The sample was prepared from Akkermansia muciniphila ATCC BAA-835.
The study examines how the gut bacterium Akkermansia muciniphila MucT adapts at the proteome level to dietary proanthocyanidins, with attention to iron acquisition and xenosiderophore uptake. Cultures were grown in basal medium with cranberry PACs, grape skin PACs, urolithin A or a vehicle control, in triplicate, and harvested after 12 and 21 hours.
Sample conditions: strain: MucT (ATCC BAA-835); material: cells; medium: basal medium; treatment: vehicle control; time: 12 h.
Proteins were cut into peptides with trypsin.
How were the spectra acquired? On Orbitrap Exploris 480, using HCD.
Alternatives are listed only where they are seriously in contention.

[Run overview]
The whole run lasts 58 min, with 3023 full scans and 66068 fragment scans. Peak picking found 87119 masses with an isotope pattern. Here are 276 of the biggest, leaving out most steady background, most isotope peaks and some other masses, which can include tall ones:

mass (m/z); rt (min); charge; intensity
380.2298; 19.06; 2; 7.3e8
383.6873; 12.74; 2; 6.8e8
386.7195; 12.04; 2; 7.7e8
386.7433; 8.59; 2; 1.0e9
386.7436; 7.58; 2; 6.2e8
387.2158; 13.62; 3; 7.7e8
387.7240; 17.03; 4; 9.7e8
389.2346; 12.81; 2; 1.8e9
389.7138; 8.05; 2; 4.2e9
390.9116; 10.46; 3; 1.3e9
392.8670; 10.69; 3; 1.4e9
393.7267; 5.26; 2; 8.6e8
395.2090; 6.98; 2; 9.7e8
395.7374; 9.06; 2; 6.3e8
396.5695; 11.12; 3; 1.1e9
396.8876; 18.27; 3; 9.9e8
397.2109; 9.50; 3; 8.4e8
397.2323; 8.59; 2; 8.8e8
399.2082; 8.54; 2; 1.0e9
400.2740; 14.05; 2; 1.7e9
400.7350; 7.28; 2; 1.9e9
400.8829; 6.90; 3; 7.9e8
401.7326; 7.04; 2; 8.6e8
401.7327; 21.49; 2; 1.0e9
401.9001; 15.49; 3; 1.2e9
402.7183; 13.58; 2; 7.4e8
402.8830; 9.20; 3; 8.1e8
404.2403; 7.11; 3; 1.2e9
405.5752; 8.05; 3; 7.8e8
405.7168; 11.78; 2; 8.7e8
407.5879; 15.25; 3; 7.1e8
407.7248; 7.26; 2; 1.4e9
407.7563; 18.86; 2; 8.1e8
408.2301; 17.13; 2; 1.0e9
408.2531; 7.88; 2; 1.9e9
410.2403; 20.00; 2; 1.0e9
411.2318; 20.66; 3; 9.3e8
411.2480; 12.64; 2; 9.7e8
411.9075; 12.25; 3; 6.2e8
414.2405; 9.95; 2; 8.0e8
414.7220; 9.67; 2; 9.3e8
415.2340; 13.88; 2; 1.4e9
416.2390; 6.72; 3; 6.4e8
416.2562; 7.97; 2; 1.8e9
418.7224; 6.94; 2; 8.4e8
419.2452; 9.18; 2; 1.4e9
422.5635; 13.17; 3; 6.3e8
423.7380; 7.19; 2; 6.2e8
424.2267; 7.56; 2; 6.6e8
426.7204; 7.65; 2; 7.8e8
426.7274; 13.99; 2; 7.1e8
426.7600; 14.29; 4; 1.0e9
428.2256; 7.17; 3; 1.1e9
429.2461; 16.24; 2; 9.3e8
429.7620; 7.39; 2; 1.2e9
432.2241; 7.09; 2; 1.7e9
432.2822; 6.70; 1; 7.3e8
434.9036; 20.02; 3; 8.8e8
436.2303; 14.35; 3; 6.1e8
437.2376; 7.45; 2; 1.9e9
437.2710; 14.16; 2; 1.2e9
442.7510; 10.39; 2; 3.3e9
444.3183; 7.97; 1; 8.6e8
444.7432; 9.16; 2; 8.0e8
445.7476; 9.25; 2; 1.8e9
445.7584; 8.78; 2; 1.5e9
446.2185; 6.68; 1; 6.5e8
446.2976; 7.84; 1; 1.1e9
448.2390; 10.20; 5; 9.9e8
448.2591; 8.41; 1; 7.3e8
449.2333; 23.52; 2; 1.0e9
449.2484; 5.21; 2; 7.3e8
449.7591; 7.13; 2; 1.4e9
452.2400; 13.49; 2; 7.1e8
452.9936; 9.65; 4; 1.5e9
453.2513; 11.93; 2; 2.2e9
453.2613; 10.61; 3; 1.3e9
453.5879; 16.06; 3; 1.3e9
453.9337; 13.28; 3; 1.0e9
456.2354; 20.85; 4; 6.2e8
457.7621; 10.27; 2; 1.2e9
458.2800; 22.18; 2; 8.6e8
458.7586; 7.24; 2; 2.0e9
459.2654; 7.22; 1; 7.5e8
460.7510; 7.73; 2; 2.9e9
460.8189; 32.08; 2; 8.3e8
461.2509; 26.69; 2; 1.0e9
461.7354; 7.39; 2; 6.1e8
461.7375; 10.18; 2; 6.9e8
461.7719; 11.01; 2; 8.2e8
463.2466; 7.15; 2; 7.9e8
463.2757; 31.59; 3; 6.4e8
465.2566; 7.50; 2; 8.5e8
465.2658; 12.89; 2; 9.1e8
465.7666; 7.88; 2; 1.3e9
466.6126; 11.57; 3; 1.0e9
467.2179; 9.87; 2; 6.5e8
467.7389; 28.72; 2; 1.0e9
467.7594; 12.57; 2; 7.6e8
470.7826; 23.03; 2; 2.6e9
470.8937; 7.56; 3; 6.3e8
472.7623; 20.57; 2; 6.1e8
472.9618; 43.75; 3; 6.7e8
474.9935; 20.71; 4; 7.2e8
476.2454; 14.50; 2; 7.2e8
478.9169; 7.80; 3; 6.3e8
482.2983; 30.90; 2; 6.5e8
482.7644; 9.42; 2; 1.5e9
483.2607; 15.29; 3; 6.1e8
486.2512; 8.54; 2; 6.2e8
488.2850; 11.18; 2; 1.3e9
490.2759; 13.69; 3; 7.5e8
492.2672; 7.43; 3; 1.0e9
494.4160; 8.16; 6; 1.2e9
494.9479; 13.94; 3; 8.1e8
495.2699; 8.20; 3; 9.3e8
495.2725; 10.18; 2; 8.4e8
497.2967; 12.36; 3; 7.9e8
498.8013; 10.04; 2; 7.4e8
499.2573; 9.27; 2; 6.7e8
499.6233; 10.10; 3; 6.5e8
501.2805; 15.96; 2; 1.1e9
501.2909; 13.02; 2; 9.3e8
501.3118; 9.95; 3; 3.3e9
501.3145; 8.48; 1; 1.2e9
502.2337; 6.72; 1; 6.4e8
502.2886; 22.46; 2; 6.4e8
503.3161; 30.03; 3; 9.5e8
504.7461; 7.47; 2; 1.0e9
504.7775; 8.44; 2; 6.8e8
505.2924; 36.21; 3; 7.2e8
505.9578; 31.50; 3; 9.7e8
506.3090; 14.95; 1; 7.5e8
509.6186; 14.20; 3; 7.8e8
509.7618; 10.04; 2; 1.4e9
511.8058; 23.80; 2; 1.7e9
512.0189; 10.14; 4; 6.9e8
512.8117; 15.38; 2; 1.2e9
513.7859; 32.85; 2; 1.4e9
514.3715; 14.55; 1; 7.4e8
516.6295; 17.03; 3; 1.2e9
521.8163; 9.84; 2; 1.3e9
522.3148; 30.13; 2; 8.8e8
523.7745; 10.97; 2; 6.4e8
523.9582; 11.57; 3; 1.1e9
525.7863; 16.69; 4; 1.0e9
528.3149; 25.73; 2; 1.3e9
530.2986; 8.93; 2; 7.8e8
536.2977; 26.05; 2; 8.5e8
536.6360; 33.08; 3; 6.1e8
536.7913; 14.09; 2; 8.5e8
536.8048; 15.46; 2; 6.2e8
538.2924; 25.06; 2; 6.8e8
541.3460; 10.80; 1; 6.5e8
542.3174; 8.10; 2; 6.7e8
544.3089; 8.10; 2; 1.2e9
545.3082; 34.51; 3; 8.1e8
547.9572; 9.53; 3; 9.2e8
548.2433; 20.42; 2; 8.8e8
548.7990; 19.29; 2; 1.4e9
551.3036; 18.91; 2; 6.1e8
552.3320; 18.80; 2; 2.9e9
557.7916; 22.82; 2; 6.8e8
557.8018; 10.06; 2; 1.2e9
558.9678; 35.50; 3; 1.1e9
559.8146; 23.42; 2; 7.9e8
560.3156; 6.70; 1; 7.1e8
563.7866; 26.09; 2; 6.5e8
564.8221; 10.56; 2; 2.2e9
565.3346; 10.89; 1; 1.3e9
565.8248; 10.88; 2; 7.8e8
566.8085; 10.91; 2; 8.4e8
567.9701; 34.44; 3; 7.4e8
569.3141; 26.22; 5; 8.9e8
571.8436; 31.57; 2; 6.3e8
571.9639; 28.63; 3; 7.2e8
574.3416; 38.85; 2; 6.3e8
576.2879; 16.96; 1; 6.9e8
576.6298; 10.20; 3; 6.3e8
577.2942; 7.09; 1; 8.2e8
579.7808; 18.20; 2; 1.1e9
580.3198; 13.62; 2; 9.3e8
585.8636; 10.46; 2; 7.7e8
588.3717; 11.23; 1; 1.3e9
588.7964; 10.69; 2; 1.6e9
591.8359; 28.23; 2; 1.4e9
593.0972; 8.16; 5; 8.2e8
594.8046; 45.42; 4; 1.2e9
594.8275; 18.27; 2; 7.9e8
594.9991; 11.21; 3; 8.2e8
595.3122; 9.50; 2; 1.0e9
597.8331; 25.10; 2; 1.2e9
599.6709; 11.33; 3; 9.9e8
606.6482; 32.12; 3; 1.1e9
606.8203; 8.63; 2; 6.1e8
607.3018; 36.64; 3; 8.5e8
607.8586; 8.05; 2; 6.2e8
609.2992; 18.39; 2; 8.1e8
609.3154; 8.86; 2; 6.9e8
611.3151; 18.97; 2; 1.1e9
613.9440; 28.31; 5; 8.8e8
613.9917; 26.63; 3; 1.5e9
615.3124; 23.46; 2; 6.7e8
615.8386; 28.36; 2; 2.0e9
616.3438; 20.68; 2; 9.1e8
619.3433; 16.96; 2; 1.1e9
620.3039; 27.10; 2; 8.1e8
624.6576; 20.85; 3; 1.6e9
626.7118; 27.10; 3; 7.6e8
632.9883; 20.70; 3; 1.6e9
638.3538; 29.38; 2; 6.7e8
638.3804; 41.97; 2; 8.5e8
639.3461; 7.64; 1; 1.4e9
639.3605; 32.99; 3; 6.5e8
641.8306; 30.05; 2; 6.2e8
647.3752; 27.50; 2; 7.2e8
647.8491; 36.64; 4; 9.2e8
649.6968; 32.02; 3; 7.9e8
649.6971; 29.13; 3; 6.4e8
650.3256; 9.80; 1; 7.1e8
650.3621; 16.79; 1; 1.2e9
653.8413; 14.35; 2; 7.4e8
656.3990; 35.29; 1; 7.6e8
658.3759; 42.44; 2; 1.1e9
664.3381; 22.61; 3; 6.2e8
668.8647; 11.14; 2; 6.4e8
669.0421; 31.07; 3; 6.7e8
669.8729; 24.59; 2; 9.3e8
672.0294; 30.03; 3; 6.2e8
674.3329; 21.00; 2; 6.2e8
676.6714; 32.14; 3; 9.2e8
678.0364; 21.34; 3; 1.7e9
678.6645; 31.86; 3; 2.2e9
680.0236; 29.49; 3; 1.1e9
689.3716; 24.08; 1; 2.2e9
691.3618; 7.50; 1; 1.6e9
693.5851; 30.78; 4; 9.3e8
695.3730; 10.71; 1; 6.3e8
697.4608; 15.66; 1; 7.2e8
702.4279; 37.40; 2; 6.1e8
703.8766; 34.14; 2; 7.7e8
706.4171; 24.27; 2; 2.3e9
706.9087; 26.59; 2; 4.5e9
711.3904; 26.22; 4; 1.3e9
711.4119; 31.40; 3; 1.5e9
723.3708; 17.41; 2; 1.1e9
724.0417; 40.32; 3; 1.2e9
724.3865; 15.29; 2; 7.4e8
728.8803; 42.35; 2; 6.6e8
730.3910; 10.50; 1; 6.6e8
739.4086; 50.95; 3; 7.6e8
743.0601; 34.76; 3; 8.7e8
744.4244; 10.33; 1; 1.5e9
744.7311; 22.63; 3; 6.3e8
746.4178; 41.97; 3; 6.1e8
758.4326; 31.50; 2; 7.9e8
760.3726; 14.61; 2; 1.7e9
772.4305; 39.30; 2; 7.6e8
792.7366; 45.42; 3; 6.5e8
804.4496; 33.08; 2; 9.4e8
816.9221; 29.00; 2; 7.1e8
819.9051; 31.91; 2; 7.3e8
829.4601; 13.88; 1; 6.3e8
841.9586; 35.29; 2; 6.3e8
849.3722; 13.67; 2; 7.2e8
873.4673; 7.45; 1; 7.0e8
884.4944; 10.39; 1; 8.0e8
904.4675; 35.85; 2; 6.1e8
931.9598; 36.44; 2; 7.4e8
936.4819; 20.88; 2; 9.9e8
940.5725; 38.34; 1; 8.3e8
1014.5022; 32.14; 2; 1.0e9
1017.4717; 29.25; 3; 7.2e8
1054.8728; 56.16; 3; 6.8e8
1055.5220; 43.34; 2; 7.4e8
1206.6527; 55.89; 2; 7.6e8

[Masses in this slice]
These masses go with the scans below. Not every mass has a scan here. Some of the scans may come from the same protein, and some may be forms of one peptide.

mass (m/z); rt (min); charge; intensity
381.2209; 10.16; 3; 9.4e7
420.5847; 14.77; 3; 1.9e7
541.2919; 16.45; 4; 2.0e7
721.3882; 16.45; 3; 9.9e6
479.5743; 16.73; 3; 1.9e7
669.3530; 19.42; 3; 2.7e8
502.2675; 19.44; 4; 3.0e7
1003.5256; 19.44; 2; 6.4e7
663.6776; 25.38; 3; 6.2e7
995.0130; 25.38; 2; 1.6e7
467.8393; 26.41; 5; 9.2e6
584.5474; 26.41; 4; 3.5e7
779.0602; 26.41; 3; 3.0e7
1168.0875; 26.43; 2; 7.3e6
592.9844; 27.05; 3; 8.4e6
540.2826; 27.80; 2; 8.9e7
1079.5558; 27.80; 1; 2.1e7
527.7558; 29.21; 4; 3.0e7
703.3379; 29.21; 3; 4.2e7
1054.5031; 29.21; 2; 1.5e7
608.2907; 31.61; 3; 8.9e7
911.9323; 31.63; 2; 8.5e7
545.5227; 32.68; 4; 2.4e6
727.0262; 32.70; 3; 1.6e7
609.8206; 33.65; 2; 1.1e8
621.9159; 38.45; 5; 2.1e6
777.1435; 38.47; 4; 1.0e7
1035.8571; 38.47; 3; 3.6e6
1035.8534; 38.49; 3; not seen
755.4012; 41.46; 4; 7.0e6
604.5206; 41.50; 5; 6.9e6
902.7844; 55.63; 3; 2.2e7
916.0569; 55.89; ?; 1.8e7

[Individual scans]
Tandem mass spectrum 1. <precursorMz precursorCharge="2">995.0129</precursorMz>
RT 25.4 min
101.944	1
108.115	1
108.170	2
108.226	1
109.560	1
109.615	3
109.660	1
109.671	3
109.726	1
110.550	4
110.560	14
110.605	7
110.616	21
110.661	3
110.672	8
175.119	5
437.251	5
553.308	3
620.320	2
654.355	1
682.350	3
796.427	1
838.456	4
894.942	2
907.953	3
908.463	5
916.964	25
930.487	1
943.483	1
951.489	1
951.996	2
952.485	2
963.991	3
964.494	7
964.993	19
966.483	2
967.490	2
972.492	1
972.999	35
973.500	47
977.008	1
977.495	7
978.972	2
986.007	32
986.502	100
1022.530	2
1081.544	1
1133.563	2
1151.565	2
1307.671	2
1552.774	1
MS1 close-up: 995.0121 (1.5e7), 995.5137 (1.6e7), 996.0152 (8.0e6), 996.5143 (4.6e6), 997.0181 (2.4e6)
Peak identities: 175.119 is y1 | 437.251 is y3 | 553.308 is b5 | 654.355 is a6 | 682.350 is b6 | 838.456 is b7 | 907.953 is b15++ | 930.487 is y15-H2O++ | 967.490 is b8 | 986.007 is parent-H2O++ | 986.502 is parent-NH3++ | 1022.530 is y8 | 1081.544 is b9 | 1133.563 is y9-H2O | 1151.565 is y9 | 1307.671 is y10 | 1552.774 is b13
Suggested sequence: (pyro)-QTAIRERENQLTEVYR (fairly confident, 90%)

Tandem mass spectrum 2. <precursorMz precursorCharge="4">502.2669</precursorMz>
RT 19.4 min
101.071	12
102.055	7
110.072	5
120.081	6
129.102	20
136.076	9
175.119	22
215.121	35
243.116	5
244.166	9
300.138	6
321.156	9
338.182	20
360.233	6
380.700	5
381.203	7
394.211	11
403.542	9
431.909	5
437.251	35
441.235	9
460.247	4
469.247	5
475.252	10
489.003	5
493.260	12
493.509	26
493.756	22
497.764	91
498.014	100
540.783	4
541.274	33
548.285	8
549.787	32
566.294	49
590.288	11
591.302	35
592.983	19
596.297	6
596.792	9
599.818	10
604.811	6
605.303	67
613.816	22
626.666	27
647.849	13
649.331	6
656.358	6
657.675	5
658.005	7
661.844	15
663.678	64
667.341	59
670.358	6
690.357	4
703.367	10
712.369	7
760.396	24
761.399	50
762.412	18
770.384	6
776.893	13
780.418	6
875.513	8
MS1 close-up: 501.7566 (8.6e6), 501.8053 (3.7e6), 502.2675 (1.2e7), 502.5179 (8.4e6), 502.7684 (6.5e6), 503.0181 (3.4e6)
Peak identities: 101.071 is a1 | 102.055 is Imm-E | 136.076 is Imm-Y | 175.119 is y1 | 321.156 is y2-NH3 | 338.182 is y2 | 437.251 is y3 | 497.764 is parent-H2O++++ | 498.014 is parent-NH3++++ | 540.783 is b9-H2O++ | 541.274 is b9-NH3++ | 548.285 is y4-H2O | 549.787 is b9++ | 566.294 is y4 | 592.983 is y14+++ | 604.811 is b10-H2O++ | 605.303 is b10-NH3++ | 613.816 is b10++ | 626.666 is y15+++ | 649.331 is y5-H2O | 661.844 is b11-NH3++ | 667.341 is y5 | 670.358 is b11++ | 712.369 is b12-NH3++ | 762.412 is y6-H2O | 776.893 is b13-NH3++ | 780.418 is y6
Suggested sequence: QTAIRERENQLTEVYR (confident, 99%)

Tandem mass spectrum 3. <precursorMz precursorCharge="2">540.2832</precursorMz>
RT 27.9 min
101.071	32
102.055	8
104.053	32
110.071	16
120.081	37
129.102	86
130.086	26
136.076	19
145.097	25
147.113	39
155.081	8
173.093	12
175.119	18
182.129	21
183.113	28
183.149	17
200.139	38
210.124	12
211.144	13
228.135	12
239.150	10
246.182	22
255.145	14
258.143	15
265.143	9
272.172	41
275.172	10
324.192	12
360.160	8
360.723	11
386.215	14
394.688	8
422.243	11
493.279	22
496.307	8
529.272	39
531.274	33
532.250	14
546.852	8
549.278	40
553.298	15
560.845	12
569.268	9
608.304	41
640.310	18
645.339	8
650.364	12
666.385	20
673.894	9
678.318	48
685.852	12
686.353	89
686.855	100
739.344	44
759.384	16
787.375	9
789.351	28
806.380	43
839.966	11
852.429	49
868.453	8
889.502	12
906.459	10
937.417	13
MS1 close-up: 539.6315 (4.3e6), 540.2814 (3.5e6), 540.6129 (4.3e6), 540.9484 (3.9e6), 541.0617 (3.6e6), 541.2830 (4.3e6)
Peak identities: 101.071 is a1 | 104.053 is Imm-M | 120.081 is Imm-F | 129.102 is y1-H2O | 130.086 is y1-NH3 | 147.113 is y1 | 200.139 is a2 | 210.124 is b2-H2O | 228.135 is b2 | 258.143 is y2-NH3 | 275.172 is y2 | 324.192 is b3-NH3 | 360.160 is int LMD | 422.243 is y3 | 493.279 is y4 | 531.274 is parent-H2O++ | 608.304 is y5 | 640.310 is b6-H2O | 739.344 is y6 | 787.375 is b7-H2O | 852.429 is y7
Suggested sequence: QVLMDAFQK (confident, 99%)
Likely co-fragmented peptide: QALKELMQEYNPR, 3+, precursor 540.61. Ions: 175.119 is y1 | 272.172 is y2 | 386.215 is y3 | 549.278 is y4 | 678.318 is y5 | 806.380 is y6 | 937.417 is y7

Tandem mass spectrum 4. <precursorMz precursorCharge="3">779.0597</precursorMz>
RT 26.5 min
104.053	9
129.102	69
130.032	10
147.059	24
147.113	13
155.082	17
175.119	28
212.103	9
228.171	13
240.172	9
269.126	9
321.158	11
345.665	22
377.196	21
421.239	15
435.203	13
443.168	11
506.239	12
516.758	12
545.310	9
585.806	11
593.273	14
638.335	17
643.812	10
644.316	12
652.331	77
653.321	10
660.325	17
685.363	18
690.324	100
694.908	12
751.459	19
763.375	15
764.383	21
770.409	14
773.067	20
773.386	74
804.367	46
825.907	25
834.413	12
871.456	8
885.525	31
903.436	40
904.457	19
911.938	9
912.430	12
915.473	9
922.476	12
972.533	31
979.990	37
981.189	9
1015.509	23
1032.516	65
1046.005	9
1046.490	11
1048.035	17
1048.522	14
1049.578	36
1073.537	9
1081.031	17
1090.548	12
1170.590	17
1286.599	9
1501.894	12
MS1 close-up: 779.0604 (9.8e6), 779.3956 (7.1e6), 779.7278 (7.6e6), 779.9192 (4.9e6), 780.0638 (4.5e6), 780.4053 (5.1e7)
Peak identities: 104.053 is Imm-M | 175.119 is y1 | 228.171 is b2 | 377.196 is y3 | 421.239 is b7++ | 506.239 is y4 | 516.758 is y10++ | 643.812 is b10-NH3++ | 644.316 is b10-NH3++ isotope | 652.331 is b10++ | 660.325 is y17+++ | 685.363 is b6 | 763.375 is y7 | 773.386 is parent-NH3+++ | 825.907 is y14++ | 834.413 is y8 | 911.938 is y16++ | 915.473 is b16++ | 979.990 is b17++ | 1015.509 is b18++ | 1032.516 is y10 | 1081.031 is b19++
Suggested sequence: VKERGDRWFEPTAGSLEAMR (confident, 99%)

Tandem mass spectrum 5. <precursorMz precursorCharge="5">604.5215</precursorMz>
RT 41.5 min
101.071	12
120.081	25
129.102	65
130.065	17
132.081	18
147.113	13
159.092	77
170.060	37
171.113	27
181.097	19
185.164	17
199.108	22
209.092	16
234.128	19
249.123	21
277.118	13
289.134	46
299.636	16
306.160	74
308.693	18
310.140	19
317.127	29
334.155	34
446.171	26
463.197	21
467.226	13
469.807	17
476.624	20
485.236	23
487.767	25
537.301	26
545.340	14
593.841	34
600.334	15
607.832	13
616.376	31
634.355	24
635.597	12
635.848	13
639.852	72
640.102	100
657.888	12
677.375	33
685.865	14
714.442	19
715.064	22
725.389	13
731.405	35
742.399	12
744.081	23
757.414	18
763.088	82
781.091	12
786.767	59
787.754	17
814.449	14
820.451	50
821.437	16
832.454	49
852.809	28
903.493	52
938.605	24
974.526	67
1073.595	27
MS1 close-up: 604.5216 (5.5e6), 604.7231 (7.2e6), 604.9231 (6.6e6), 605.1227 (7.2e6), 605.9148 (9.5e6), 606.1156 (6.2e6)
Peak identities: 120.081 is Imm-F | 129.102 is y1-H2O | 147.113 is y1 | 159.092 is Imm-W | 171.113 is int VA | 181.097 is int PT-H2O | 199.108 is int PT | 249.123 is int FE-CO | 277.118 is int FE | 306.160 is a2 | 308.693 is y5++ | 334.155 is b2 | 463.197 is b3 | 476.624 is y13+++ | 487.767 is y9++ | 537.301 is y10++ | 545.340 is y4 | 593.841 is y11++ | 616.376 is y5 | 634.355 is y17+++ | 657.888 is y12++ | 677.375 is y18+++ | 714.442 is y13++ | 715.064 is y19+++ | 731.405 is y6 | 744.081 is y20+++ | 763.088 is y21+++ | 786.767 is y22+++ | 814.449 is y7-H2O | 820.451 is y23+++ | 832.454 is y7 | 852.809 is y24+++ | 903.493 is y8 | 974.526 is y9 | 1073.595 is y10
Suggested sequence: WFEPTAGSLEAMRDLKLVAATDAERLK (confident, 99%)

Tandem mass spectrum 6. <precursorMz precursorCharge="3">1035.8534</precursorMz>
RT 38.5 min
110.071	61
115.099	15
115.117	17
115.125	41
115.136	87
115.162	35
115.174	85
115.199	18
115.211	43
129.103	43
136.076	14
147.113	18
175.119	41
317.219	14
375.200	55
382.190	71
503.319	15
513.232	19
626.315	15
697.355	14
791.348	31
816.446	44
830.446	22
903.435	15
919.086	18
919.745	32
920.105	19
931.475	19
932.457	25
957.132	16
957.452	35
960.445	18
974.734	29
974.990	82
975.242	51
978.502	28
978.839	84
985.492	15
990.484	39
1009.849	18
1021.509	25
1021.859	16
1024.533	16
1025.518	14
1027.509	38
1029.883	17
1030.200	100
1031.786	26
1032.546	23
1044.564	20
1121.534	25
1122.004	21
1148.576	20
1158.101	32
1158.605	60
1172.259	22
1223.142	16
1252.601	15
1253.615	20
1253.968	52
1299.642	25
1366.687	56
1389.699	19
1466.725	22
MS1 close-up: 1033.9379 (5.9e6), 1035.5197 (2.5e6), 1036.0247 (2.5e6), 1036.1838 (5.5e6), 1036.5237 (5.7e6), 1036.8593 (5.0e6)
Peak identities: 175.119 is y1 | 375.200 is y3 | 791.348 is b6 | 830.446 is y15++ | 960.445 is b17++ | 978.502 is y26+++ | 978.839 is y26+++ isotope | 1158.101 is y22++ | 1158.605 is y22++ isotope
Suggested sequence: GDRWFEPTAGSLEAMRDLKLVAATDAER (tentative, 60%)
Likely co-fragmented peptide: MLHMLASHYVSRDMPAQAAEVYHDLVKLDPTDSVAVK, 4+, precursor 1035.27. Ions: 147.113 is y1 | 317.219 is y3 | 382.190 is b3 | 503.319 is y5 | 513.232 is b4 | 626.315 is b5 | 697.355 is b6 | 816.446 is y8 | 931.475 is y9 | 1044.564 is y10

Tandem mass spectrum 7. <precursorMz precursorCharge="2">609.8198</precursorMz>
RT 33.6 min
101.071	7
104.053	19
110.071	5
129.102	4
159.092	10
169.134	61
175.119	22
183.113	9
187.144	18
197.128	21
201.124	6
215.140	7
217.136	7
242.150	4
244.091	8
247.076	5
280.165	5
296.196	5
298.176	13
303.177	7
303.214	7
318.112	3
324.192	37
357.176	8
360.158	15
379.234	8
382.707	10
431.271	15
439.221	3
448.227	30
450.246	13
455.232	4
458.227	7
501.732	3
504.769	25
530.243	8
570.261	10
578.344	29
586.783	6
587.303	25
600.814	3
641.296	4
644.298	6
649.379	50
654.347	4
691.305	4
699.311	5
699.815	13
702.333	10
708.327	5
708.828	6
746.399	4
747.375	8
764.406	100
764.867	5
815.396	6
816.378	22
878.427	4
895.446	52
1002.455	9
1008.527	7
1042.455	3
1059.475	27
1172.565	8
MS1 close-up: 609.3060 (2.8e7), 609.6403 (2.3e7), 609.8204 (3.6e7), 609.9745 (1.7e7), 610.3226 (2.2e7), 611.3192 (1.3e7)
Peak identities: 101.071 is Imm-Q | 104.053 is Imm-M | 175.119 is y1 | 183.113 is a2 | 247.076 is int MD | 296.196 is a3 | 303.214 is y2 | 318.112 is int MDA | 324.192 is b3 | 360.158 is int LMD | 382.707 is y6++ | 431.271 is y3 | 439.221 is y7-H2O++ | 448.227 is y7++ | 455.232 is b4 | 504.769 is y8++ | 570.261 is b5 | 578.344 is y4 | 600.814 is parent-H2O++ | 641.296 is b6 | 649.379 is y5 | 746.399 is y6-H2O | 747.375 is y6-NH3 | 764.406 is y6 | 878.427 is y7-NH3 | 895.446 is y7 | 1008.527 is y8
Suggested sequence: (pyro)-QVLMDAFQKR (confident, 99%)
Likely co-fragmented peptide: PVTLQDLGWNDHFQR, 3+, precursor 609.31. Ions: 197.128 is b2 | 298.176 is b3 | 303.177 is y2 | 450.246 is y3 | 587.303 is y4 | 654.347 is b6 | 702.333 is y5 | 816.378 is y6 | 1002.455 is y7 | 1059.475 is y8 | 1172.565 is y9

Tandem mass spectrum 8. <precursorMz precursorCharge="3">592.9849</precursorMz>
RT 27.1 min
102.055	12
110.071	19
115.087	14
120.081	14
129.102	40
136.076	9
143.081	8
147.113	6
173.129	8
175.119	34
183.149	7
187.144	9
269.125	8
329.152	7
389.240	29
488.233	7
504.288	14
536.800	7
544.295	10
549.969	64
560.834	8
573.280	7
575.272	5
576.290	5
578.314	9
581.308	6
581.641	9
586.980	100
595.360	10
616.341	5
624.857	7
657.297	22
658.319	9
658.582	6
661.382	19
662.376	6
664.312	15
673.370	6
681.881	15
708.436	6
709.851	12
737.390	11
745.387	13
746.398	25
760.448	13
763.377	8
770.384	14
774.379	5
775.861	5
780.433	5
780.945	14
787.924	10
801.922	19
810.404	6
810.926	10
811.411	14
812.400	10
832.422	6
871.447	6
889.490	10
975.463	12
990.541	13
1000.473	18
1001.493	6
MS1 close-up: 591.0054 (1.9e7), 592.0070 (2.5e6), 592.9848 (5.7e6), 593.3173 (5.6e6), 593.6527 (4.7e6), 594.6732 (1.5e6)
Peak identities: 102.055 is a1 | 136.076 is Imm-Y | 175.119 is y1 | 269.125 is b2-NH3 | 329.152 is b5++ | 389.240 is y6++ | 504.288 is y8++ | 549.969 is y13+++ | 560.834 is y9++ | 586.980 is parent-H2O+++ | 616.341 is y10-NH3++ | 624.857 is y10++ | 657.297 is b5 | 661.382 is y5-NH3 | 673.370 is y11-NH3++ | 681.881 is y11++ | 709.851 is b11++ | 737.390 is y12-H2O++ | 745.387 is b12++ | 746.398 is y12++ | 760.448 is y6-NH3 | 770.384 is b6 | 801.922 is b13++ | 889.490 is y7-NH3 | 990.541 is y8-NH3 | 1000.473 is b8
Suggested sequence: ERENQLTEVYRALR (confident, 99%)

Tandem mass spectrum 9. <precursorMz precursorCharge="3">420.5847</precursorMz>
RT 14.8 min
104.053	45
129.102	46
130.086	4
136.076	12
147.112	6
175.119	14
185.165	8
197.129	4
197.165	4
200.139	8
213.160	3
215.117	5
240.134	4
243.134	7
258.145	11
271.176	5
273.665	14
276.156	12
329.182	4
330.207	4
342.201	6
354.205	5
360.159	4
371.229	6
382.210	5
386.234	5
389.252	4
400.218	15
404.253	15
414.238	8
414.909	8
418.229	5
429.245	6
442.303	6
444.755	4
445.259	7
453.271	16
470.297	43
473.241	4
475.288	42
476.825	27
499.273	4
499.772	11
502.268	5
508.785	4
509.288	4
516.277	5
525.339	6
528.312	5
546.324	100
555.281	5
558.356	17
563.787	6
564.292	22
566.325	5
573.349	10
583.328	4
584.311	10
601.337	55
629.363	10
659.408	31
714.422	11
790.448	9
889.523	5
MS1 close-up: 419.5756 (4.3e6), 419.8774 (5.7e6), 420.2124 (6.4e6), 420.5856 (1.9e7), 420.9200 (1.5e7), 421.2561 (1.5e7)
Peak identities: 104.053 is Imm-M | 129.102 is y1-H2O | 130.086 is y1-NH3 | 147.112 is y1 | 200.139 is int AK | 243.134 is int LE | 258.145 is y2-H2O | 271.176 is int AAK | 273.665 is y5++ | 276.156 is y2 | 329.182 is int AKE | 330.207 is y6++ | 342.201 is int LEV | 354.205 is b3-NH3 | 360.159 is int EVM | 371.229 is b3 | 400.218 is int AAKE | 404.253 is y3 | 414.909 is parent-NH3+++ | 442.303 is a4 | 445.259 is y8++ | 453.271 is b4-NH3 | 470.297 is b4 | 473.241 is int LEVM | 475.288 is y4 | 528.312 is y5-H2O | 546.324 is y5 | 566.325 is y10++ | 583.328 is b5-H2O | 584.311 is b5-NH3 | 601.337 is b5 | 659.408 is y6 | 714.422 is b6 | 790.448 is y7 | 889.523 is y8
Suggested sequence: KLEVMIAAKEK (confident, 99%)

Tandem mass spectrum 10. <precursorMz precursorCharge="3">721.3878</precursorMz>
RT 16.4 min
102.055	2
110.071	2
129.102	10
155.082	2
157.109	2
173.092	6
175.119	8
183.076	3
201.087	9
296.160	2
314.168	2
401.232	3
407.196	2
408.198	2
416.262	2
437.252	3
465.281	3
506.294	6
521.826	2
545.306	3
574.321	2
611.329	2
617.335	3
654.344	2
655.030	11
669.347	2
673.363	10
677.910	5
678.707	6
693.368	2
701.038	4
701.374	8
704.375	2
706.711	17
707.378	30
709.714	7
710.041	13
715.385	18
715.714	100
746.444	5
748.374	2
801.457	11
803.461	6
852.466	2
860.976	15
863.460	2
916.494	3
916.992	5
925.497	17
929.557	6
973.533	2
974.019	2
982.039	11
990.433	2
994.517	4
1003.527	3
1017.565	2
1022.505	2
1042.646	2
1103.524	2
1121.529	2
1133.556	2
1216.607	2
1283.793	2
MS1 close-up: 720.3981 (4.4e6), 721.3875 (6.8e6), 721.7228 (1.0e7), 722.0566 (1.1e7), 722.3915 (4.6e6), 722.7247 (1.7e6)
Relative to scan 1, this peptide measures about 173.13 Da heavier. The peaks in common include that scan's y1 and y3. Shifted by that mass, divided by the ion's charge: that scan's b15++ to 994.517 (b16++ here).
Peak identities: 102.055 is Imm-E | 157.109 is y1-H2O | 175.119 is y1 | 437.252 is y3 | 506.294 is b8++ | 654.344 is y10++ | 715.385 is parent-H2O+++ | 715.714 is parent-NH3+++ | 863.460 is b14++ | 994.517 is b16++ | 1003.527 is y16++ | 1133.556 is y9-H2O
Suggested sequence: RQTAIRERENQLTEVYR (fairly confident, 90%)

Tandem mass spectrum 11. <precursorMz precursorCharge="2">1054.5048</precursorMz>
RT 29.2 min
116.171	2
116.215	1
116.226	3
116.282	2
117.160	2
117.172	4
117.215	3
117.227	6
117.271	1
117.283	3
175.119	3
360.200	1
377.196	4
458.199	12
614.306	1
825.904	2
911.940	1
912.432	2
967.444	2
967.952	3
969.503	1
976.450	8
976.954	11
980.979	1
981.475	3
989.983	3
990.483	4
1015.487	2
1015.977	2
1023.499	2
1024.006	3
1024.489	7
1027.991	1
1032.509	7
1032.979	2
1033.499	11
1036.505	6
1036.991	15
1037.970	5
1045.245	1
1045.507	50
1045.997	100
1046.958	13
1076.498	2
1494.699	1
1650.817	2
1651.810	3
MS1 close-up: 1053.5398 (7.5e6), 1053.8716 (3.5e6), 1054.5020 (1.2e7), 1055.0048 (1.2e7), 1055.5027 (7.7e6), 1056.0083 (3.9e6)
Compared with scan 4, the neutral mass is about 227.16 Da lighter. The peaks in common include scan 4's y1, y3, y10, y14++ and y16++. Shifted by that mass, divided by the ion's charge: scan 4's b6 to 458.199 (b4 here), b19++ to 967.444 (b17++ here).
Peak identities: 175.119 is y1 | 377.196 is y3 | 458.199 is b4 | 614.306 is b5 | 825.904 is y14++ | 911.940 is y16++ | 967.444 is b17++ | 967.952 is b17++ isotope | 980.979 is y17-H2O++ | 981.475 is y17-NH3++ | 989.983 is y17++ | 990.483 is y17++ isotope | 1015.487 is y10-NH3 | 1032.509 is y10 | 1045.507 is parent-H2O++ | 1045.997 is parent-NH3++ | 1076.498 is b8 | 1494.699 is y13 | 1650.817 is y14 | 1651.810 is y14 isotope
Suggested sequence: ERGDRWFEPTAGSLEAMR (fairly confident, 90%)

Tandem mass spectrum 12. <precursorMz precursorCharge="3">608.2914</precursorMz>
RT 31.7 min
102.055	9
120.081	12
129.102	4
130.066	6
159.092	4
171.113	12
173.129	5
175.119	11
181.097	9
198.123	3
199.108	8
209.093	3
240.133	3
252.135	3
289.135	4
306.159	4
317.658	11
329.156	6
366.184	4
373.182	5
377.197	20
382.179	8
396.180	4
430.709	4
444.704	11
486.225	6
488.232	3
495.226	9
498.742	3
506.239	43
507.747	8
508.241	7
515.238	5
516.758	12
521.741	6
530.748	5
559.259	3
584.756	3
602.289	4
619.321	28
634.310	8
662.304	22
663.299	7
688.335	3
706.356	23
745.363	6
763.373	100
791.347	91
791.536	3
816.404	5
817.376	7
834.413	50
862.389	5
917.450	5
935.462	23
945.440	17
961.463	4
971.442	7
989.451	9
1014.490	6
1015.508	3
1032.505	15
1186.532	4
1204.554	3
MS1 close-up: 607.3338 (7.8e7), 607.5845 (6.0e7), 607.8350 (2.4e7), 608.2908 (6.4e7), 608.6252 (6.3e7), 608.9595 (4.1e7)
Against scan 11, this peptide measures about 285.14 Da lighter. The peaks in common include that scan's y1, y3 and y10. Shifted by that mass: that scan's b5 to 329.156 (b3 here), b8 to 791.347 (b6 here).
Peak identities: 102.055 is Imm-E | 120.081 is Imm-F | 159.092 is Imm-W | 171.113 is int PT-CO | 175.119 is y1 | 181.097 is int PT-H2O | 199.108 is int PT | 289.135 is y2-NH3 | 306.159 is y2 | 329.156 is b3 | 373.182 is y7-H2O++ | 377.197 is y3 | 396.180 is b6++ | 444.704 is b7++ | 486.225 is b8-H2O++ | 488.232 is y4-H2O | 495.226 is b8++ | 506.239 is y4 | 507.747 is y10-H2O++ | 508.241 is y10-NH3++ | 515.238 is b4 | 516.758 is y10++ | 521.741 is b9-H2O++ | 530.748 is b9++ | 559.259 is b10++ | 602.289 is parent-H2O+++ | 619.321 is y5 | 634.310 is a5 | 662.304 is b5 | 688.335 is y6-H2O | 706.356 is y6 | 745.363 is y7-H2O | 763.373 is y7 | 791.347 is b6 | 816.404 is y8-H2O | 817.376 is y8-NH3 | 834.413 is y8 | 917.450 is y9-H2O | 935.462 is y9 | 971.442 is b8-H2O | 989.451 is b8 | 1014.490 is y10-H2O | 1032.505 is y10 | 1186.532 is b11-H2O | 1204.554 is b11
Suggested sequence: GDRWFEPTAGSLEAMR (confident, 99%)

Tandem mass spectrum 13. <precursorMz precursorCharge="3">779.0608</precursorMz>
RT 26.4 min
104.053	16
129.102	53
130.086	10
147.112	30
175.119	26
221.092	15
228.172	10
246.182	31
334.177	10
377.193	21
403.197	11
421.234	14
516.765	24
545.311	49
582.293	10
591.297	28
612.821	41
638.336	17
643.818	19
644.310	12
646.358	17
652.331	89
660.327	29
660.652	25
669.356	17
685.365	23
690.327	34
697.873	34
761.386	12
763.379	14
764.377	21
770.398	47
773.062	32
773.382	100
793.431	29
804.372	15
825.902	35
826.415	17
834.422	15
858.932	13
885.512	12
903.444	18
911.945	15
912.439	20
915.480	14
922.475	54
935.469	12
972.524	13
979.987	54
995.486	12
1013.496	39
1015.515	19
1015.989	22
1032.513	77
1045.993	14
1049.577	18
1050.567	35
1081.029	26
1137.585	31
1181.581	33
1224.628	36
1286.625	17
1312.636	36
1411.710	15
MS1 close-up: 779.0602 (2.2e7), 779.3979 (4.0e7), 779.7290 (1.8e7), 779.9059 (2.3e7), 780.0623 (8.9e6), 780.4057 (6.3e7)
The same precursor as scan 4 and at about the same time. Shared peaks include that scan's y3, y7, y8, y10, y10++, y14++, y16++ and y17+++.
Peak identities: 104.053 is Imm-M | 175.119 is y1 | 228.172 is b2 | 334.177 is b6-H2O++ | 377.193 is y3 | 421.234 is b7++ | 516.765 is y10++ | 643.818 is b10-NH3++ | 652.331 is b10++ | 660.327 is y17+++ | 685.365 is b6 | 763.379 is y7 | 773.062 is parent-H2O+++ | 773.382 is parent-NH3+++ | 825.902 is y14++ | 834.422 is y8 | 858.932 is b15++ | 911.945 is y16++ | 912.439 is y16++ isotope | 915.480 is b16++ | 935.469 is y9 | 979.987 is b17++ | 1015.515 is b18++ | 1032.513 is y10 | 1045.993 is y18-NH3++ | 1081.029 is b19++ | 1286.625 is b10-NH3
Suggested sequence: VKERGDRWFEPTAGSLEAMR (confident, 99%)
Likely co-fragmented peptide: YGLSSKEFTPAMVK, 2+, precursor 779.40. Ions: 147.112 is y1 | 221.092 is b2 | 246.182 is y2 | 545.311 is y5 | 646.358 is y6 | 793.431 is y7 | 922.475 is y8 | 1013.496 is b9 | 1050.567 is y9 | 1181.581 is b11 | 1224.628 is y11 | 1312.636 is b12

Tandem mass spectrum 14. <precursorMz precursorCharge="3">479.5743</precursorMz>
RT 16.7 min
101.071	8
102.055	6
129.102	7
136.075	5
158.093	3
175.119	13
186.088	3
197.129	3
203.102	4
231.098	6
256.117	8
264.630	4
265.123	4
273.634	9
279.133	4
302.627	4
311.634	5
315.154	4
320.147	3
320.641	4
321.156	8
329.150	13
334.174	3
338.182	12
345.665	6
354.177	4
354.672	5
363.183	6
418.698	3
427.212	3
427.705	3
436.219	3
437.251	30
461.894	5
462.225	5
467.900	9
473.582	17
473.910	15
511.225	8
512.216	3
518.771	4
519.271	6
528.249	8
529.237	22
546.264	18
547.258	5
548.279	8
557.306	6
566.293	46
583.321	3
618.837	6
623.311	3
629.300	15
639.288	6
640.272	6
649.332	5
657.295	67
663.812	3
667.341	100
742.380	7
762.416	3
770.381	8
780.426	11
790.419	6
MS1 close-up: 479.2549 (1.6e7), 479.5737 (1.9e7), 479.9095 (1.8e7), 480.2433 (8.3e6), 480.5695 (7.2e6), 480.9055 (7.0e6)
Compared with scan 8, the neutral mass is about 340.23 Da lighter. The peaks in common include scan 8's b5, b5++, b6 and y1. Shifted by that mass, divided by the ion's charge: scan 8's y8++ to 334.174 (y5++ here).
Peak identities: 101.071 is Imm-Q | 102.055 is a1 | 136.075 is Imm-Y | 158.093 is y1-NH3 | 175.119 is y1 | 203.102 is int TE-CO | 231.098 is int TE | 256.117 is b4-H2O++ | 265.123 is b4++ | 320.147 is b5-H2O++ | 320.641 is b5-NH3++ | 321.156 is y2-NH3 | 329.150 is b5++ | 334.174 is y5++ | 338.182 is y2 | 427.212 is b7-H2O++ | 427.705 is b7-NH3++ | 436.219 is b7++ | 437.251 is y3 | 511.225 is b4-H2O | 512.216 is b4-NH3 | 528.249 is int RENQ | 529.237 is b4 | 548.279 is y4-H2O | 566.293 is y4 | 629.300 is a5 | 639.288 is b5-H2O | 640.272 is b5-NH3 | 649.332 is y5-H2O | 657.295 is b5 | 667.341 is y5 | 742.380 is a6 | 762.416 is y6-H2O | 770.381 is b6 | 780.426 is y6
Suggested sequence: ERENQLTEVYR (fairly confident, 90%)

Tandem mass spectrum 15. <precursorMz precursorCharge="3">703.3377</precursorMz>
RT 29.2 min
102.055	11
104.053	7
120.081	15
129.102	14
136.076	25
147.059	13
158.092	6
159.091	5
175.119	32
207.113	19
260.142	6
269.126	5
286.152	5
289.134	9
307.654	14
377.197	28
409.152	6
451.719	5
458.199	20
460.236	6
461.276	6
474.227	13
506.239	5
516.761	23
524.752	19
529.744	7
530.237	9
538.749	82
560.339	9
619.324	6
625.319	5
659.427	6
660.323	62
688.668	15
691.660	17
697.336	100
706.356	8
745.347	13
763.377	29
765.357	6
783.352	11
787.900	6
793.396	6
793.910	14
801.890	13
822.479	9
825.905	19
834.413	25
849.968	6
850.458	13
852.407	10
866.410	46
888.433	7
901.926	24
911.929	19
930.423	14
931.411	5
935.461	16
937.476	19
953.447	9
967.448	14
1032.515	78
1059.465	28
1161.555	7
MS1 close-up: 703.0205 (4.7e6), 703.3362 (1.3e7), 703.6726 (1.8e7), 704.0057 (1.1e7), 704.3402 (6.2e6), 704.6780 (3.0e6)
The same neutral mass as scan 11, in a different charge state and at about the same time. The peaks in common include that scan's b4, b17++, y1, y3, y10, y14++ and y16++.
Peak identities: 102.055 is a1 | 104.053 is Imm-M | 120.081 is Imm-F | 158.092 is y1-NH3 | 159.091 is Imm-W | 175.119 is y1 | 269.126 is b2-NH3 | 286.152 is b2 | 289.134 is y2-NH3 | 307.654 is b5++ | 377.197 is y3 | 458.199 is b4 | 474.227 is b7++ | 506.239 is y4 | 516.761 is y10++ | 529.744 is b8-H2O++ | 530.237 is b8-NH3++ | 538.749 is b8++ | 619.324 is y5 | 660.323 is y17+++ | 697.336 is parent-H2O+++ | 706.356 is y6 | 745.347 is b13++ | 763.377 is y7 | 783.352 is b6-NH3 | 801.890 is b14++ | 825.905 is y14++ | 834.413 is y8 | 866.410 is b15++ | 901.926 is b16++ | 911.929 is y16++ | 930.423 is b7-NH3 | 935.461 is y9 | 967.448 is b17++ | 1032.515 is y10 | 1059.465 is b8-NH3 | 1161.555 is y11
Suggested sequence: ERGDRWFEPTAGSLEAMR (confident, 99%)

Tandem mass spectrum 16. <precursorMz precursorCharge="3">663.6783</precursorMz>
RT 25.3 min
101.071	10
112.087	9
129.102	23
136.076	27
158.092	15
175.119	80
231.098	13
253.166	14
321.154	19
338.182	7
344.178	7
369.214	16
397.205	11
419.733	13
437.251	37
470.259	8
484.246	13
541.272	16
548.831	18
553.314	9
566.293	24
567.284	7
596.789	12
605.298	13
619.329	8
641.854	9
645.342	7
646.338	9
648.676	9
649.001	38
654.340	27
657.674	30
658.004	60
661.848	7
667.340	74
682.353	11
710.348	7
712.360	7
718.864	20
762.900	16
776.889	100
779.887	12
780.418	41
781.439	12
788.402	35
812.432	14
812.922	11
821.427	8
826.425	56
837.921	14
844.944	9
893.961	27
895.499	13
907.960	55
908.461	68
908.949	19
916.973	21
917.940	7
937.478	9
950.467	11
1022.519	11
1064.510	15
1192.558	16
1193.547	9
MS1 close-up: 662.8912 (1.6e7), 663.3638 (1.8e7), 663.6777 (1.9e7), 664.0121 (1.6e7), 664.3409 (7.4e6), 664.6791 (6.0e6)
The same neutral mass as scan 1, in a different charge state and at about the same time. Recurring here: scan 1's b5, b6, b15++, y1, y3 and y8.
Peak identities: 101.071 is Imm-Q | 112.087 is Imm-R-NH3 | 136.076 is Imm-Y | 158.092 is y1-NH3 | 175.119 is y1 | 231.098 is int TE | 321.154 is y2-NH3 | 338.182 is y2 | 369.214 is a4 | 397.205 is b4 | 419.733 is b7++ | 437.251 is y3 | 484.246 is b8++ | 541.272 is b9++ | 553.314 is b5 | 566.293 is y4 | 567.284 is y9-H2O++ | 596.789 is b10-NH3++ | 605.298 is b10++ | 645.342 is y10-H2O++ | 654.340 is y10++ | 657.674 is parent-H2O+++ | 658.004 is parent-NH3+++ | 661.848 is b11++ | 667.340 is y5 | 682.353 is b6 | 710.348 is y11-NH3++ | 712.360 is b12++ | 718.864 is y11++ | 776.889 is b13++ | 780.418 is y6 | 788.402 is y12-NH3++ | 821.427 is b7-NH3 | 826.425 is b14++ | 844.944 is y13-NH3++ | 907.960 is b15++ | 908.461 is b15++ isotope | 950.467 is b8-NH3 | 1022.519 is y8 | 1064.510 is b9-NH3 | 1192.558 is b10-NH3
Suggested sequence: (pyro)-QTAIRERENQLTEVYR (confident, 99%)

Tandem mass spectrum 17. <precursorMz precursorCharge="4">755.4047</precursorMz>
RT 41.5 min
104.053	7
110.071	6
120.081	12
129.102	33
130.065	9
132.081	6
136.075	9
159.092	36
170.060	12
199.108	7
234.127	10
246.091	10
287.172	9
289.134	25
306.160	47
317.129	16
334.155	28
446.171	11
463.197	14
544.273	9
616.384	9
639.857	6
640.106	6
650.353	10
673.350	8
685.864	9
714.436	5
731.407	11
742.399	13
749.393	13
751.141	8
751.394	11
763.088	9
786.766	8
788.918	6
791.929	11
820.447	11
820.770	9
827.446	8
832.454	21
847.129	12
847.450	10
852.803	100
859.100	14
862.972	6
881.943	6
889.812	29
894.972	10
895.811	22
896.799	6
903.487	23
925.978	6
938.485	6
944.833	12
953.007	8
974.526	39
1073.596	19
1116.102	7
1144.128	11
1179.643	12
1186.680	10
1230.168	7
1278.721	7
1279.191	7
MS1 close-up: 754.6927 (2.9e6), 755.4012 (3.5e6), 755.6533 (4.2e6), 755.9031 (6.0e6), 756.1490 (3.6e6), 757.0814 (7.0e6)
Same neutral mass as scan 5, at another charge and at about the same time. Recurring here: scan 5's y8, y9, y10, y13++, y21+++, y22+++, y23+++ and y24+++.
Peak identities: 104.053 is Imm-M | 120.081 is Imm-F | 129.102 is y1-H2O | 159.092 is Imm-W | 199.108 is int PT | 306.160 is a2 | 334.155 is b2 | 463.197 is b3 | 616.384 is y5 | 714.436 is y13++ | 731.407 is y6 | 751.141 is parent-NH3++++ | 751.394 is parent-NH3++++ isotope | 763.088 is y21+++ | 786.766 is y22+++ | 820.447 is y23+++ | 832.454 is y7 | 852.803 is y24+++ | 895.811 is y25+++ | 903.487 is y8 | 944.833 is y26+++ | 974.526 is y9 | 1073.596 is y10 | 1144.128 is y21++ | 1179.643 is y22++ | 1186.680 is y11 | 1230.168 is y23++
Suggested sequence: WFEPTAGSLEAMRDLKLVAATDAERLK (fairly confident, 90%)

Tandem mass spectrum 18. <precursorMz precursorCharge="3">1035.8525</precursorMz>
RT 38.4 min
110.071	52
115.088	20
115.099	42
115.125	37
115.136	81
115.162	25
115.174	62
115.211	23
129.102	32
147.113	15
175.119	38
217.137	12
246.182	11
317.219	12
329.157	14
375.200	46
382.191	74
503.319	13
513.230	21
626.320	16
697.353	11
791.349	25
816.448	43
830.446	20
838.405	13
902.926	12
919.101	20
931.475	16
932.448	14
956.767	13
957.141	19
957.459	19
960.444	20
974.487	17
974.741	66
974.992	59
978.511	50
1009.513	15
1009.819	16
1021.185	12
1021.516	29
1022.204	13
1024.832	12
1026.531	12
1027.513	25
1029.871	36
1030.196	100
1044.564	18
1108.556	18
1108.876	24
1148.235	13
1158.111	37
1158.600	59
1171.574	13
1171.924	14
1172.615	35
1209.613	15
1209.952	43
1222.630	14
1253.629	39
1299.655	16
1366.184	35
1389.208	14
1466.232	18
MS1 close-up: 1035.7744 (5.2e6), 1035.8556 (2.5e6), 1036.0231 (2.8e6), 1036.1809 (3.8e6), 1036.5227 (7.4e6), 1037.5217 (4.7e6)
Compared with scan 12, the neutral mass is about 1282.68 Da heavier. Recurring here: that scan's b3, b6 and y1. Shifted by that mass, divided by the ion's charge: scan 12's y10++ to 1158.111 (y22++ here).
Peak identities: 175.119 is y1 | 329.157 is b3 | 375.200 is y3 | 791.349 is b6 | 830.446 is y15++ | 902.926 is b16++ | 960.444 is b17++ | 978.511 is y26+++ | 1158.111 is y22++ | 1222.630 is b22++ | 1299.655 is b24-H2O++ | 1366.184 is b25++ | 1389.208 is y25++ | 1466.232 is b27++
Suggested sequence: GDRWFEPTAGSLEAMRDLKLVAATDAER (fairly confident, 90%)
Likely co-fragmented peptide: MLHMLASHYVSRDMPAQAAEVYHDLVKLDPTDSVAVK, 4+, precursor 1035.27. Ions: 147.113 is y1 | 246.182 is y2 | 317.219 is y3 | 382.191 is b3 | 503.319 is y5 | 513.230 is b4 | 626.320 is b5 | 697.353 is b6 | 816.448 is y8 | 931.475 is y9 | 1044.564 is y10

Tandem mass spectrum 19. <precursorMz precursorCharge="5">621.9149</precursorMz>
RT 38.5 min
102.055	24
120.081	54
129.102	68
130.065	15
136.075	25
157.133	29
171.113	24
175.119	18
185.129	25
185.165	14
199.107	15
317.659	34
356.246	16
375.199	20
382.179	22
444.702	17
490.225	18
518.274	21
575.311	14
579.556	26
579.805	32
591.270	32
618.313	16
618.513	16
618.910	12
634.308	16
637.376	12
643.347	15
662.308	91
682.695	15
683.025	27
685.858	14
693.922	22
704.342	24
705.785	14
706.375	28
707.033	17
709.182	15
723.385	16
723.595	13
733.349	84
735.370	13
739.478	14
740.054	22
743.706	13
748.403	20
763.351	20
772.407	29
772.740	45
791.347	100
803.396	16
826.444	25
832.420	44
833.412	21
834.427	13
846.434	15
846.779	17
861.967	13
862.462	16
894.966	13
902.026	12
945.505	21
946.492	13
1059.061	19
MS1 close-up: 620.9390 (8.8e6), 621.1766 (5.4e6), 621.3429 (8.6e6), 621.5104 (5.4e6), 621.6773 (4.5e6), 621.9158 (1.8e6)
Same neutral mass as scan 18, at another charge and at about the same time. Shared peaks include scan 18's b6, y1 and y3.
Peak identities: 102.055 is Imm-E | 120.081 is Imm-F | 171.113 is int VA | 175.119 is y1 | 199.107 is int PT | 375.199 is y3 | 444.702 is b7++ | 490.225 is y4 | 591.270 is y5 | 618.313 is parent-H2O^5 | 618.513 is parent-NH3^5 | 634.308 is a5 | 662.308 is b5 | 682.695 is y19+++ | 683.025 is y19+++ isotope | 706.375 is y20+++ | 733.349 is y7 | 740.054 is y21+++ | 763.351 is a6 | 772.407 is y22+++ | 772.740 is y22+++ isotope | 791.347 is b6 | 832.420 is y8 | 894.966 is y16++ | 945.505 is y9 | 1059.061 is y20++
Suggested sequence: GDRWFEPTAGSLEAMRDLKLVAATDAER (fairly confident, 90%)

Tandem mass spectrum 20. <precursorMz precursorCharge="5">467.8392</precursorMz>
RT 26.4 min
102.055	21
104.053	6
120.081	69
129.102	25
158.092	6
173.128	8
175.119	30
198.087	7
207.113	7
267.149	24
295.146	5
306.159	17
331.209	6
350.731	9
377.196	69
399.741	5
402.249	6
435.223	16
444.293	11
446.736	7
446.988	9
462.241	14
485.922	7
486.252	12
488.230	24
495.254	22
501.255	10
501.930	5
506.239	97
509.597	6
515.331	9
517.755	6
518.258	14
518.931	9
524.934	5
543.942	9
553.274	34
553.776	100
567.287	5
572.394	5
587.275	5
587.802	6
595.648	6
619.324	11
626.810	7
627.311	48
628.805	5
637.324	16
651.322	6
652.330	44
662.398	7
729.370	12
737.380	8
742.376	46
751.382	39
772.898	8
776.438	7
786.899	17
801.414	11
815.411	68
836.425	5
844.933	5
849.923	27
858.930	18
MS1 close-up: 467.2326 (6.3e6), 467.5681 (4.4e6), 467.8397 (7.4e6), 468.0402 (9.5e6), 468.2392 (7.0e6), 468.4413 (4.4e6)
The same neutral mass as scan 13, at another charge and at about the same time. Recurring here: that scan's b10++, b15++, y1 and y3.
Peak identities: 102.055 is Imm-E | 104.053 is Imm-M | 120.081 is Imm-F | 158.092 is y1-NH3 | 175.119 is y1 | 306.159 is y2 | 377.196 is y3 | 435.223 is b10+++ | 488.230 is y4-H2O | 501.255 is b12+++ | 506.239 is y4 | 524.934 is b13+++ | 543.942 is b14+++ | 619.324 is y5 | 652.330 is b10++ | 742.376 is b12-H2O++ | 751.382 is b12++ | 786.899 is b13++ | 815.411 is b14++ | 849.923 is b15-H2O++ | 858.930 is b15++
Suggested sequence: VKERGDRWFEPTAGSLEAMR (confident, 99%)

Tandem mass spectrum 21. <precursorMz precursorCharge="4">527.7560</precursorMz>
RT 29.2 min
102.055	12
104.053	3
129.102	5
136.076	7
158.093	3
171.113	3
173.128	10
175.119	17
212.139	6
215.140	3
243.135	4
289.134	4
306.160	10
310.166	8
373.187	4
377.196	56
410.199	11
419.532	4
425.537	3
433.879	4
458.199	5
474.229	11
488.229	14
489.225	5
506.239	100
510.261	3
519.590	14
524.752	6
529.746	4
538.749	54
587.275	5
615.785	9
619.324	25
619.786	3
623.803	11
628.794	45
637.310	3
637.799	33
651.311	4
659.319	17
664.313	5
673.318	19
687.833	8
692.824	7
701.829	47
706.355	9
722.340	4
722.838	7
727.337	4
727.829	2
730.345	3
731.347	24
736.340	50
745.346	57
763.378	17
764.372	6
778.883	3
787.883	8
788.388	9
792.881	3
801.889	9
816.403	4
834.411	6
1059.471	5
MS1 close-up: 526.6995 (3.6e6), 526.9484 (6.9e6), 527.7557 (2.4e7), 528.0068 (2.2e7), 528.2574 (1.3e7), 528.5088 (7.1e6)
Same neutral mass as scan 11, at another charge and at about the same time. The peaks in common include that scan's b4, y1 and y3.
Peak identities: 102.055 is a1 | 104.053 is Imm-M | 158.093 is y1-NH3 | 175.119 is y1 | 215.140 is int LE-CO | 243.135 is int LE | 289.134 is y2-NH3 | 306.160 is y2 | 310.166 is y5++ | 373.187 is y7-H2O++ | 377.196 is y3 | 425.537 is b10+++ | 458.199 is b4 | 474.229 is b7++ | 488.229 is y4-H2O | 506.239 is y4 | 529.746 is b8-H2O++ | 538.749 is b8++ | 587.275 is b9++ | 619.324 is y5 | 628.794 is b10-H2O++ | 637.799 is b10++ | 664.313 is b11-H2O++ | 673.318 is b11++ | 692.824 is b12-H2O++ | 701.829 is b12++ | 706.355 is y6 | 736.340 is b13-H2O++ | 745.346 is b13++ | 763.378 is y7 | 792.881 is b14-H2O++ | 801.889 is b14++ | 816.403 is y8-H2O | 834.411 is y8 | 1059.471 is b8-NH3
Suggested sequence: ERGDRWFEPTAGSLEAMR (confident, 99%)

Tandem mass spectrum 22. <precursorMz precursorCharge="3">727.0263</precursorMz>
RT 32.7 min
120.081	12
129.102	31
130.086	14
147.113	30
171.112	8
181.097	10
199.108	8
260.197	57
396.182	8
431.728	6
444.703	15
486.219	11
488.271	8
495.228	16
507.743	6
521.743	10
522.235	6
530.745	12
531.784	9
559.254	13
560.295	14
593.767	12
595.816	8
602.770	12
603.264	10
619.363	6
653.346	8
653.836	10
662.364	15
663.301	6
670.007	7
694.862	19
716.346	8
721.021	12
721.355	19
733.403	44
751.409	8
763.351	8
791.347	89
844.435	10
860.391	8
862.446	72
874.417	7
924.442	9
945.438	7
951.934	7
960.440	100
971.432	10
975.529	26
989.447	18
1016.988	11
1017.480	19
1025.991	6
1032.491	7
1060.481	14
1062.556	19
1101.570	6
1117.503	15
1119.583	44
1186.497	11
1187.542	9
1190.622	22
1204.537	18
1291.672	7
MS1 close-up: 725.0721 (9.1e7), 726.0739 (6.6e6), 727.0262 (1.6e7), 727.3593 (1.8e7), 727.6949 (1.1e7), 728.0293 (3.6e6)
Relative to scan 12, the neutral mass is about 356.20 Da heavier. Recurring here: scan 12's b6, b6++, b7++, b8, b8++, b9++, b10++ and b11. Moved by the same mass: that scan's y2 to 662.364 (y5 here), y3 to 733.403 (y6 here), y4 to 862.446 (y7 here), y5 to 975.529 (y8 here), y6 to 1062.556 (y9 here).
Peak identities: 120.081 is Imm-F | 129.102 is y1-H2O | 130.086 is y1-NH3 | 147.113 is y1 | 171.112 is int PT-CO | 181.097 is int PT-H2O | 199.108 is int PT | 260.197 is y2 | 396.182 is b6++ | 431.728 is y7++ | 444.703 is b7++ | 486.219 is b8-H2O++ | 488.271 is y8++ | 495.228 is b8++ | 521.743 is b9-H2O++ | 522.235 is b9-NH3++ | 530.745 is b9++ | 531.784 is y9++ | 559.254 is b10++ | 560.295 is y10++ | 593.767 is b11-H2O++ | 595.816 is y11++ | 602.770 is b11++ | 662.364 is y5 | 694.862 is y13++ | 721.021 is parent-H2O+++ | 721.355 is parent-NH3+++ | 733.403 is y6 | 763.351 is a6 | 791.347 is b6 | 844.435 is y7-H2O | 862.446 is y7 | 951.934 is b17-NH3++ | 960.440 is b17++ | 971.432 is b8-H2O | 975.529 is y8 | 989.447 is b8 | 1016.988 is b18++ | 1032.491 is a9 | 1060.481 is b9 | 1062.556 is y9 | 1101.570 is y10-H2O | 1117.503 is b10 | 1119.583 is y10 | 1190.622 is y11 | 1204.537 is b11 | 1291.672 is y12
Suggested sequence: GDRWFEPTAGSLEAMRDLK (confident, 99%)

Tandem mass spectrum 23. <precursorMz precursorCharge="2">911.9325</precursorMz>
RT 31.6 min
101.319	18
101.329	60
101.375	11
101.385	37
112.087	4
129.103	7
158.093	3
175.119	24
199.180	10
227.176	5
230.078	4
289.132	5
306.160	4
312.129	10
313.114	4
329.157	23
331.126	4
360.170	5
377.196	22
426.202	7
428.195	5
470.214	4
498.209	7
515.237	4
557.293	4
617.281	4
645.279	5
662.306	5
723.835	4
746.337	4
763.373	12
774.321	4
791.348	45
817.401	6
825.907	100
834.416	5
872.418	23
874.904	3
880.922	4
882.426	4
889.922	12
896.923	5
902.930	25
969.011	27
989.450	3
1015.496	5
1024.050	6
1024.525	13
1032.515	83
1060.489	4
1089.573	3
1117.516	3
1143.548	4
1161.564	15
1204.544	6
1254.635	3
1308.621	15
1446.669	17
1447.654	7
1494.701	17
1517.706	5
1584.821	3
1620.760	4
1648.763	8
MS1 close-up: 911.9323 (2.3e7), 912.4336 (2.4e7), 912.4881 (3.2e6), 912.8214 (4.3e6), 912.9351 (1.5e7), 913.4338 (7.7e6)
The same neutral mass as scan 12, in a different charge state and at about the same time. Recurring here: that scan's b8, b11, y1, y2, y3, y7, y8 and y10.
Peak identities: 112.087 is Imm-R-NH3 | 158.093 is y1-NH3 | 175.119 is y1 | 289.132 is y2-NH3 | 306.160 is y2 | 312.129 is b3-NH3 | 329.157 is b3 | 360.170 is y3-NH3 | 377.196 is y3 | 498.209 is b4-NH3 | 515.237 is b4 | 645.279 is b5-NH3 | 662.306 is b5 | 723.835 is b13++ | 763.373 is y7 | 774.321 is b6-NH3 | 791.348 is b6 | 825.907 is y14++ | 834.416 is y8 | 874.904 is y15-NH3++ | 902.930 is parent-H2O++ | 989.450 is b8 | 1015.496 is y10-NH3 | 1032.515 is y10 | 1060.489 is b9 | 1117.516 is b10 | 1143.548 is y11-H2O | 1161.564 is y11 | 1204.544 is b11 | 1308.621 is y12 | 1446.669 is b13 | 1494.701 is y13 | 1517.706 is b14 | 1620.760 is a15 | 1648.763 is b15
Suggested sequence: GDRWFEPTAGSLEAMR (confident, 99%)

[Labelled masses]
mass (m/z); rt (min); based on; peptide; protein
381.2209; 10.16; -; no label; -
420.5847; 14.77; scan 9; KLEVMIAAKEK; Uncharacterized protein (B2UL22)
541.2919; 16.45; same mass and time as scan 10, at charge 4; RQTAIRERENQLTEVYR; Uncharacterized protein (B2UL22)
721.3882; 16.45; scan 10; RQTAIRERENQLTEVYR; Uncharacterized protein (B2UL22)
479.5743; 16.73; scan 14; ERENQLTEVYR; Uncharacterized protein (B2UL22)
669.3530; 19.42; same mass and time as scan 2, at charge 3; QTAIRERENQLTEVYR; Uncharacterized protein (B2UL22)
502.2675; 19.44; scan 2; QTAIRERENQLTEVYR; Uncharacterized protein (B2UL22)
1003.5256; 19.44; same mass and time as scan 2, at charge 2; QTAIRERENQLTEVYR; Uncharacterized protein (B2UL22)
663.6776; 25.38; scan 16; (pyro)-QTAIRERENQLTEVYR; Uncharacterized protein (B2UL22)
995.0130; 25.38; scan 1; (pyro)-QTAIRERENQLTEVYR; Uncharacterized protein (B2UL22)
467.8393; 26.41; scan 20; VKERGDRWFEPTAGSLEAMR; Uncharacterized protein (B2UL22)
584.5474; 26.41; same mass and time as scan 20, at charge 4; VKERGDRWFEPTAGSLEAMR; Uncharacterized protein (B2UL22)
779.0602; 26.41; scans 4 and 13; VKERGDRWFEPTAGSLEAMR; Uncharacterized protein (B2UL22)
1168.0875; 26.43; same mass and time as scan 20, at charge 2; VKERGDRWFEPTAGSLEAMR; Uncharacterized protein (B2UL22)
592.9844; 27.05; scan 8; ERENQLTEVYRALR; Uncharacterized protein (B2UL22)
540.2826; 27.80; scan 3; QVLMDAFQK; Uncharacterized protein (B2UL22)
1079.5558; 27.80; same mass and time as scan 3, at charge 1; QVLMDAFQK; Uncharacterized protein (B2UL22)
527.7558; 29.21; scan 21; ERGDRWFEPTAGSLEAMR; Uncharacterized protein (B2UL22)
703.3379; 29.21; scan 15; ERGDRWFEPTAGSLEAMR; Uncharacterized protein (B2UL22)
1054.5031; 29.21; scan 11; ERGDRWFEPTAGSLEAMR; Uncharacterized protein (B2UL22)
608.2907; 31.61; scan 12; GDRWFEPTAGSLEAMR; Uncharacterized protein (B2UL22)
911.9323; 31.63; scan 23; GDRWFEPTAGSLEAMR; Uncharacterized protein (B2UL22)
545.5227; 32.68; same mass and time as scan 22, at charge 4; GDRWFEPTAGSLEAMRDLK; Uncharacterized protein (B2UL22)
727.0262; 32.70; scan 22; GDRWFEPTAGSLEAMRDLK; Uncharacterized protein (B2UL22)
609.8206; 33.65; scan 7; (pyro)-QVLMDAFQKR; Uncharacterized protein (B2UL22)
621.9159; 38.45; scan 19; GDRWFEPTAGSLEAMRDLKLVAATDAER; Uncharacterized protein (B2UL22)
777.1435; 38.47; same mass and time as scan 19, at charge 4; GDRWFEPTAGSLEAMRDLKLVAATDAER; Uncharacterized protein (B2UL22)
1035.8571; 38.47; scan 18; GDRWFEPTAGSLEAMRDLKLVAATDAER; Uncharacterized protein (B2UL22)
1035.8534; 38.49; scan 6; GDRWFEPTAGSLEAMRDLKLVAATDAER (uncertain); Uncharacterized protein (B2UL22), if the peptide is right
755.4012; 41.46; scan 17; WFEPTAGSLEAMRDLKLVAATDAERLK; Uncharacterized protein (B2UL22)
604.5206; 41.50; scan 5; WFEPTAGSLEAMRDLKLVAATDAERLK; Uncharacterized protein (B2UL22)
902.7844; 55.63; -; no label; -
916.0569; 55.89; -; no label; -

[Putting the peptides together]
- Scans 1, 2, 3, 4, 5, 7, 8, 9, 10, 11, 12, 13, 14, 15, 16, 17, 18, 19, 20, 21, 22 and 23: 13 peptides of Uncharacterized protein (Amuc_1473, B2UL22). These scans cover residues 211-221, 249-277 and 280-313 of its 408 residues. Scan 6 may belong here too.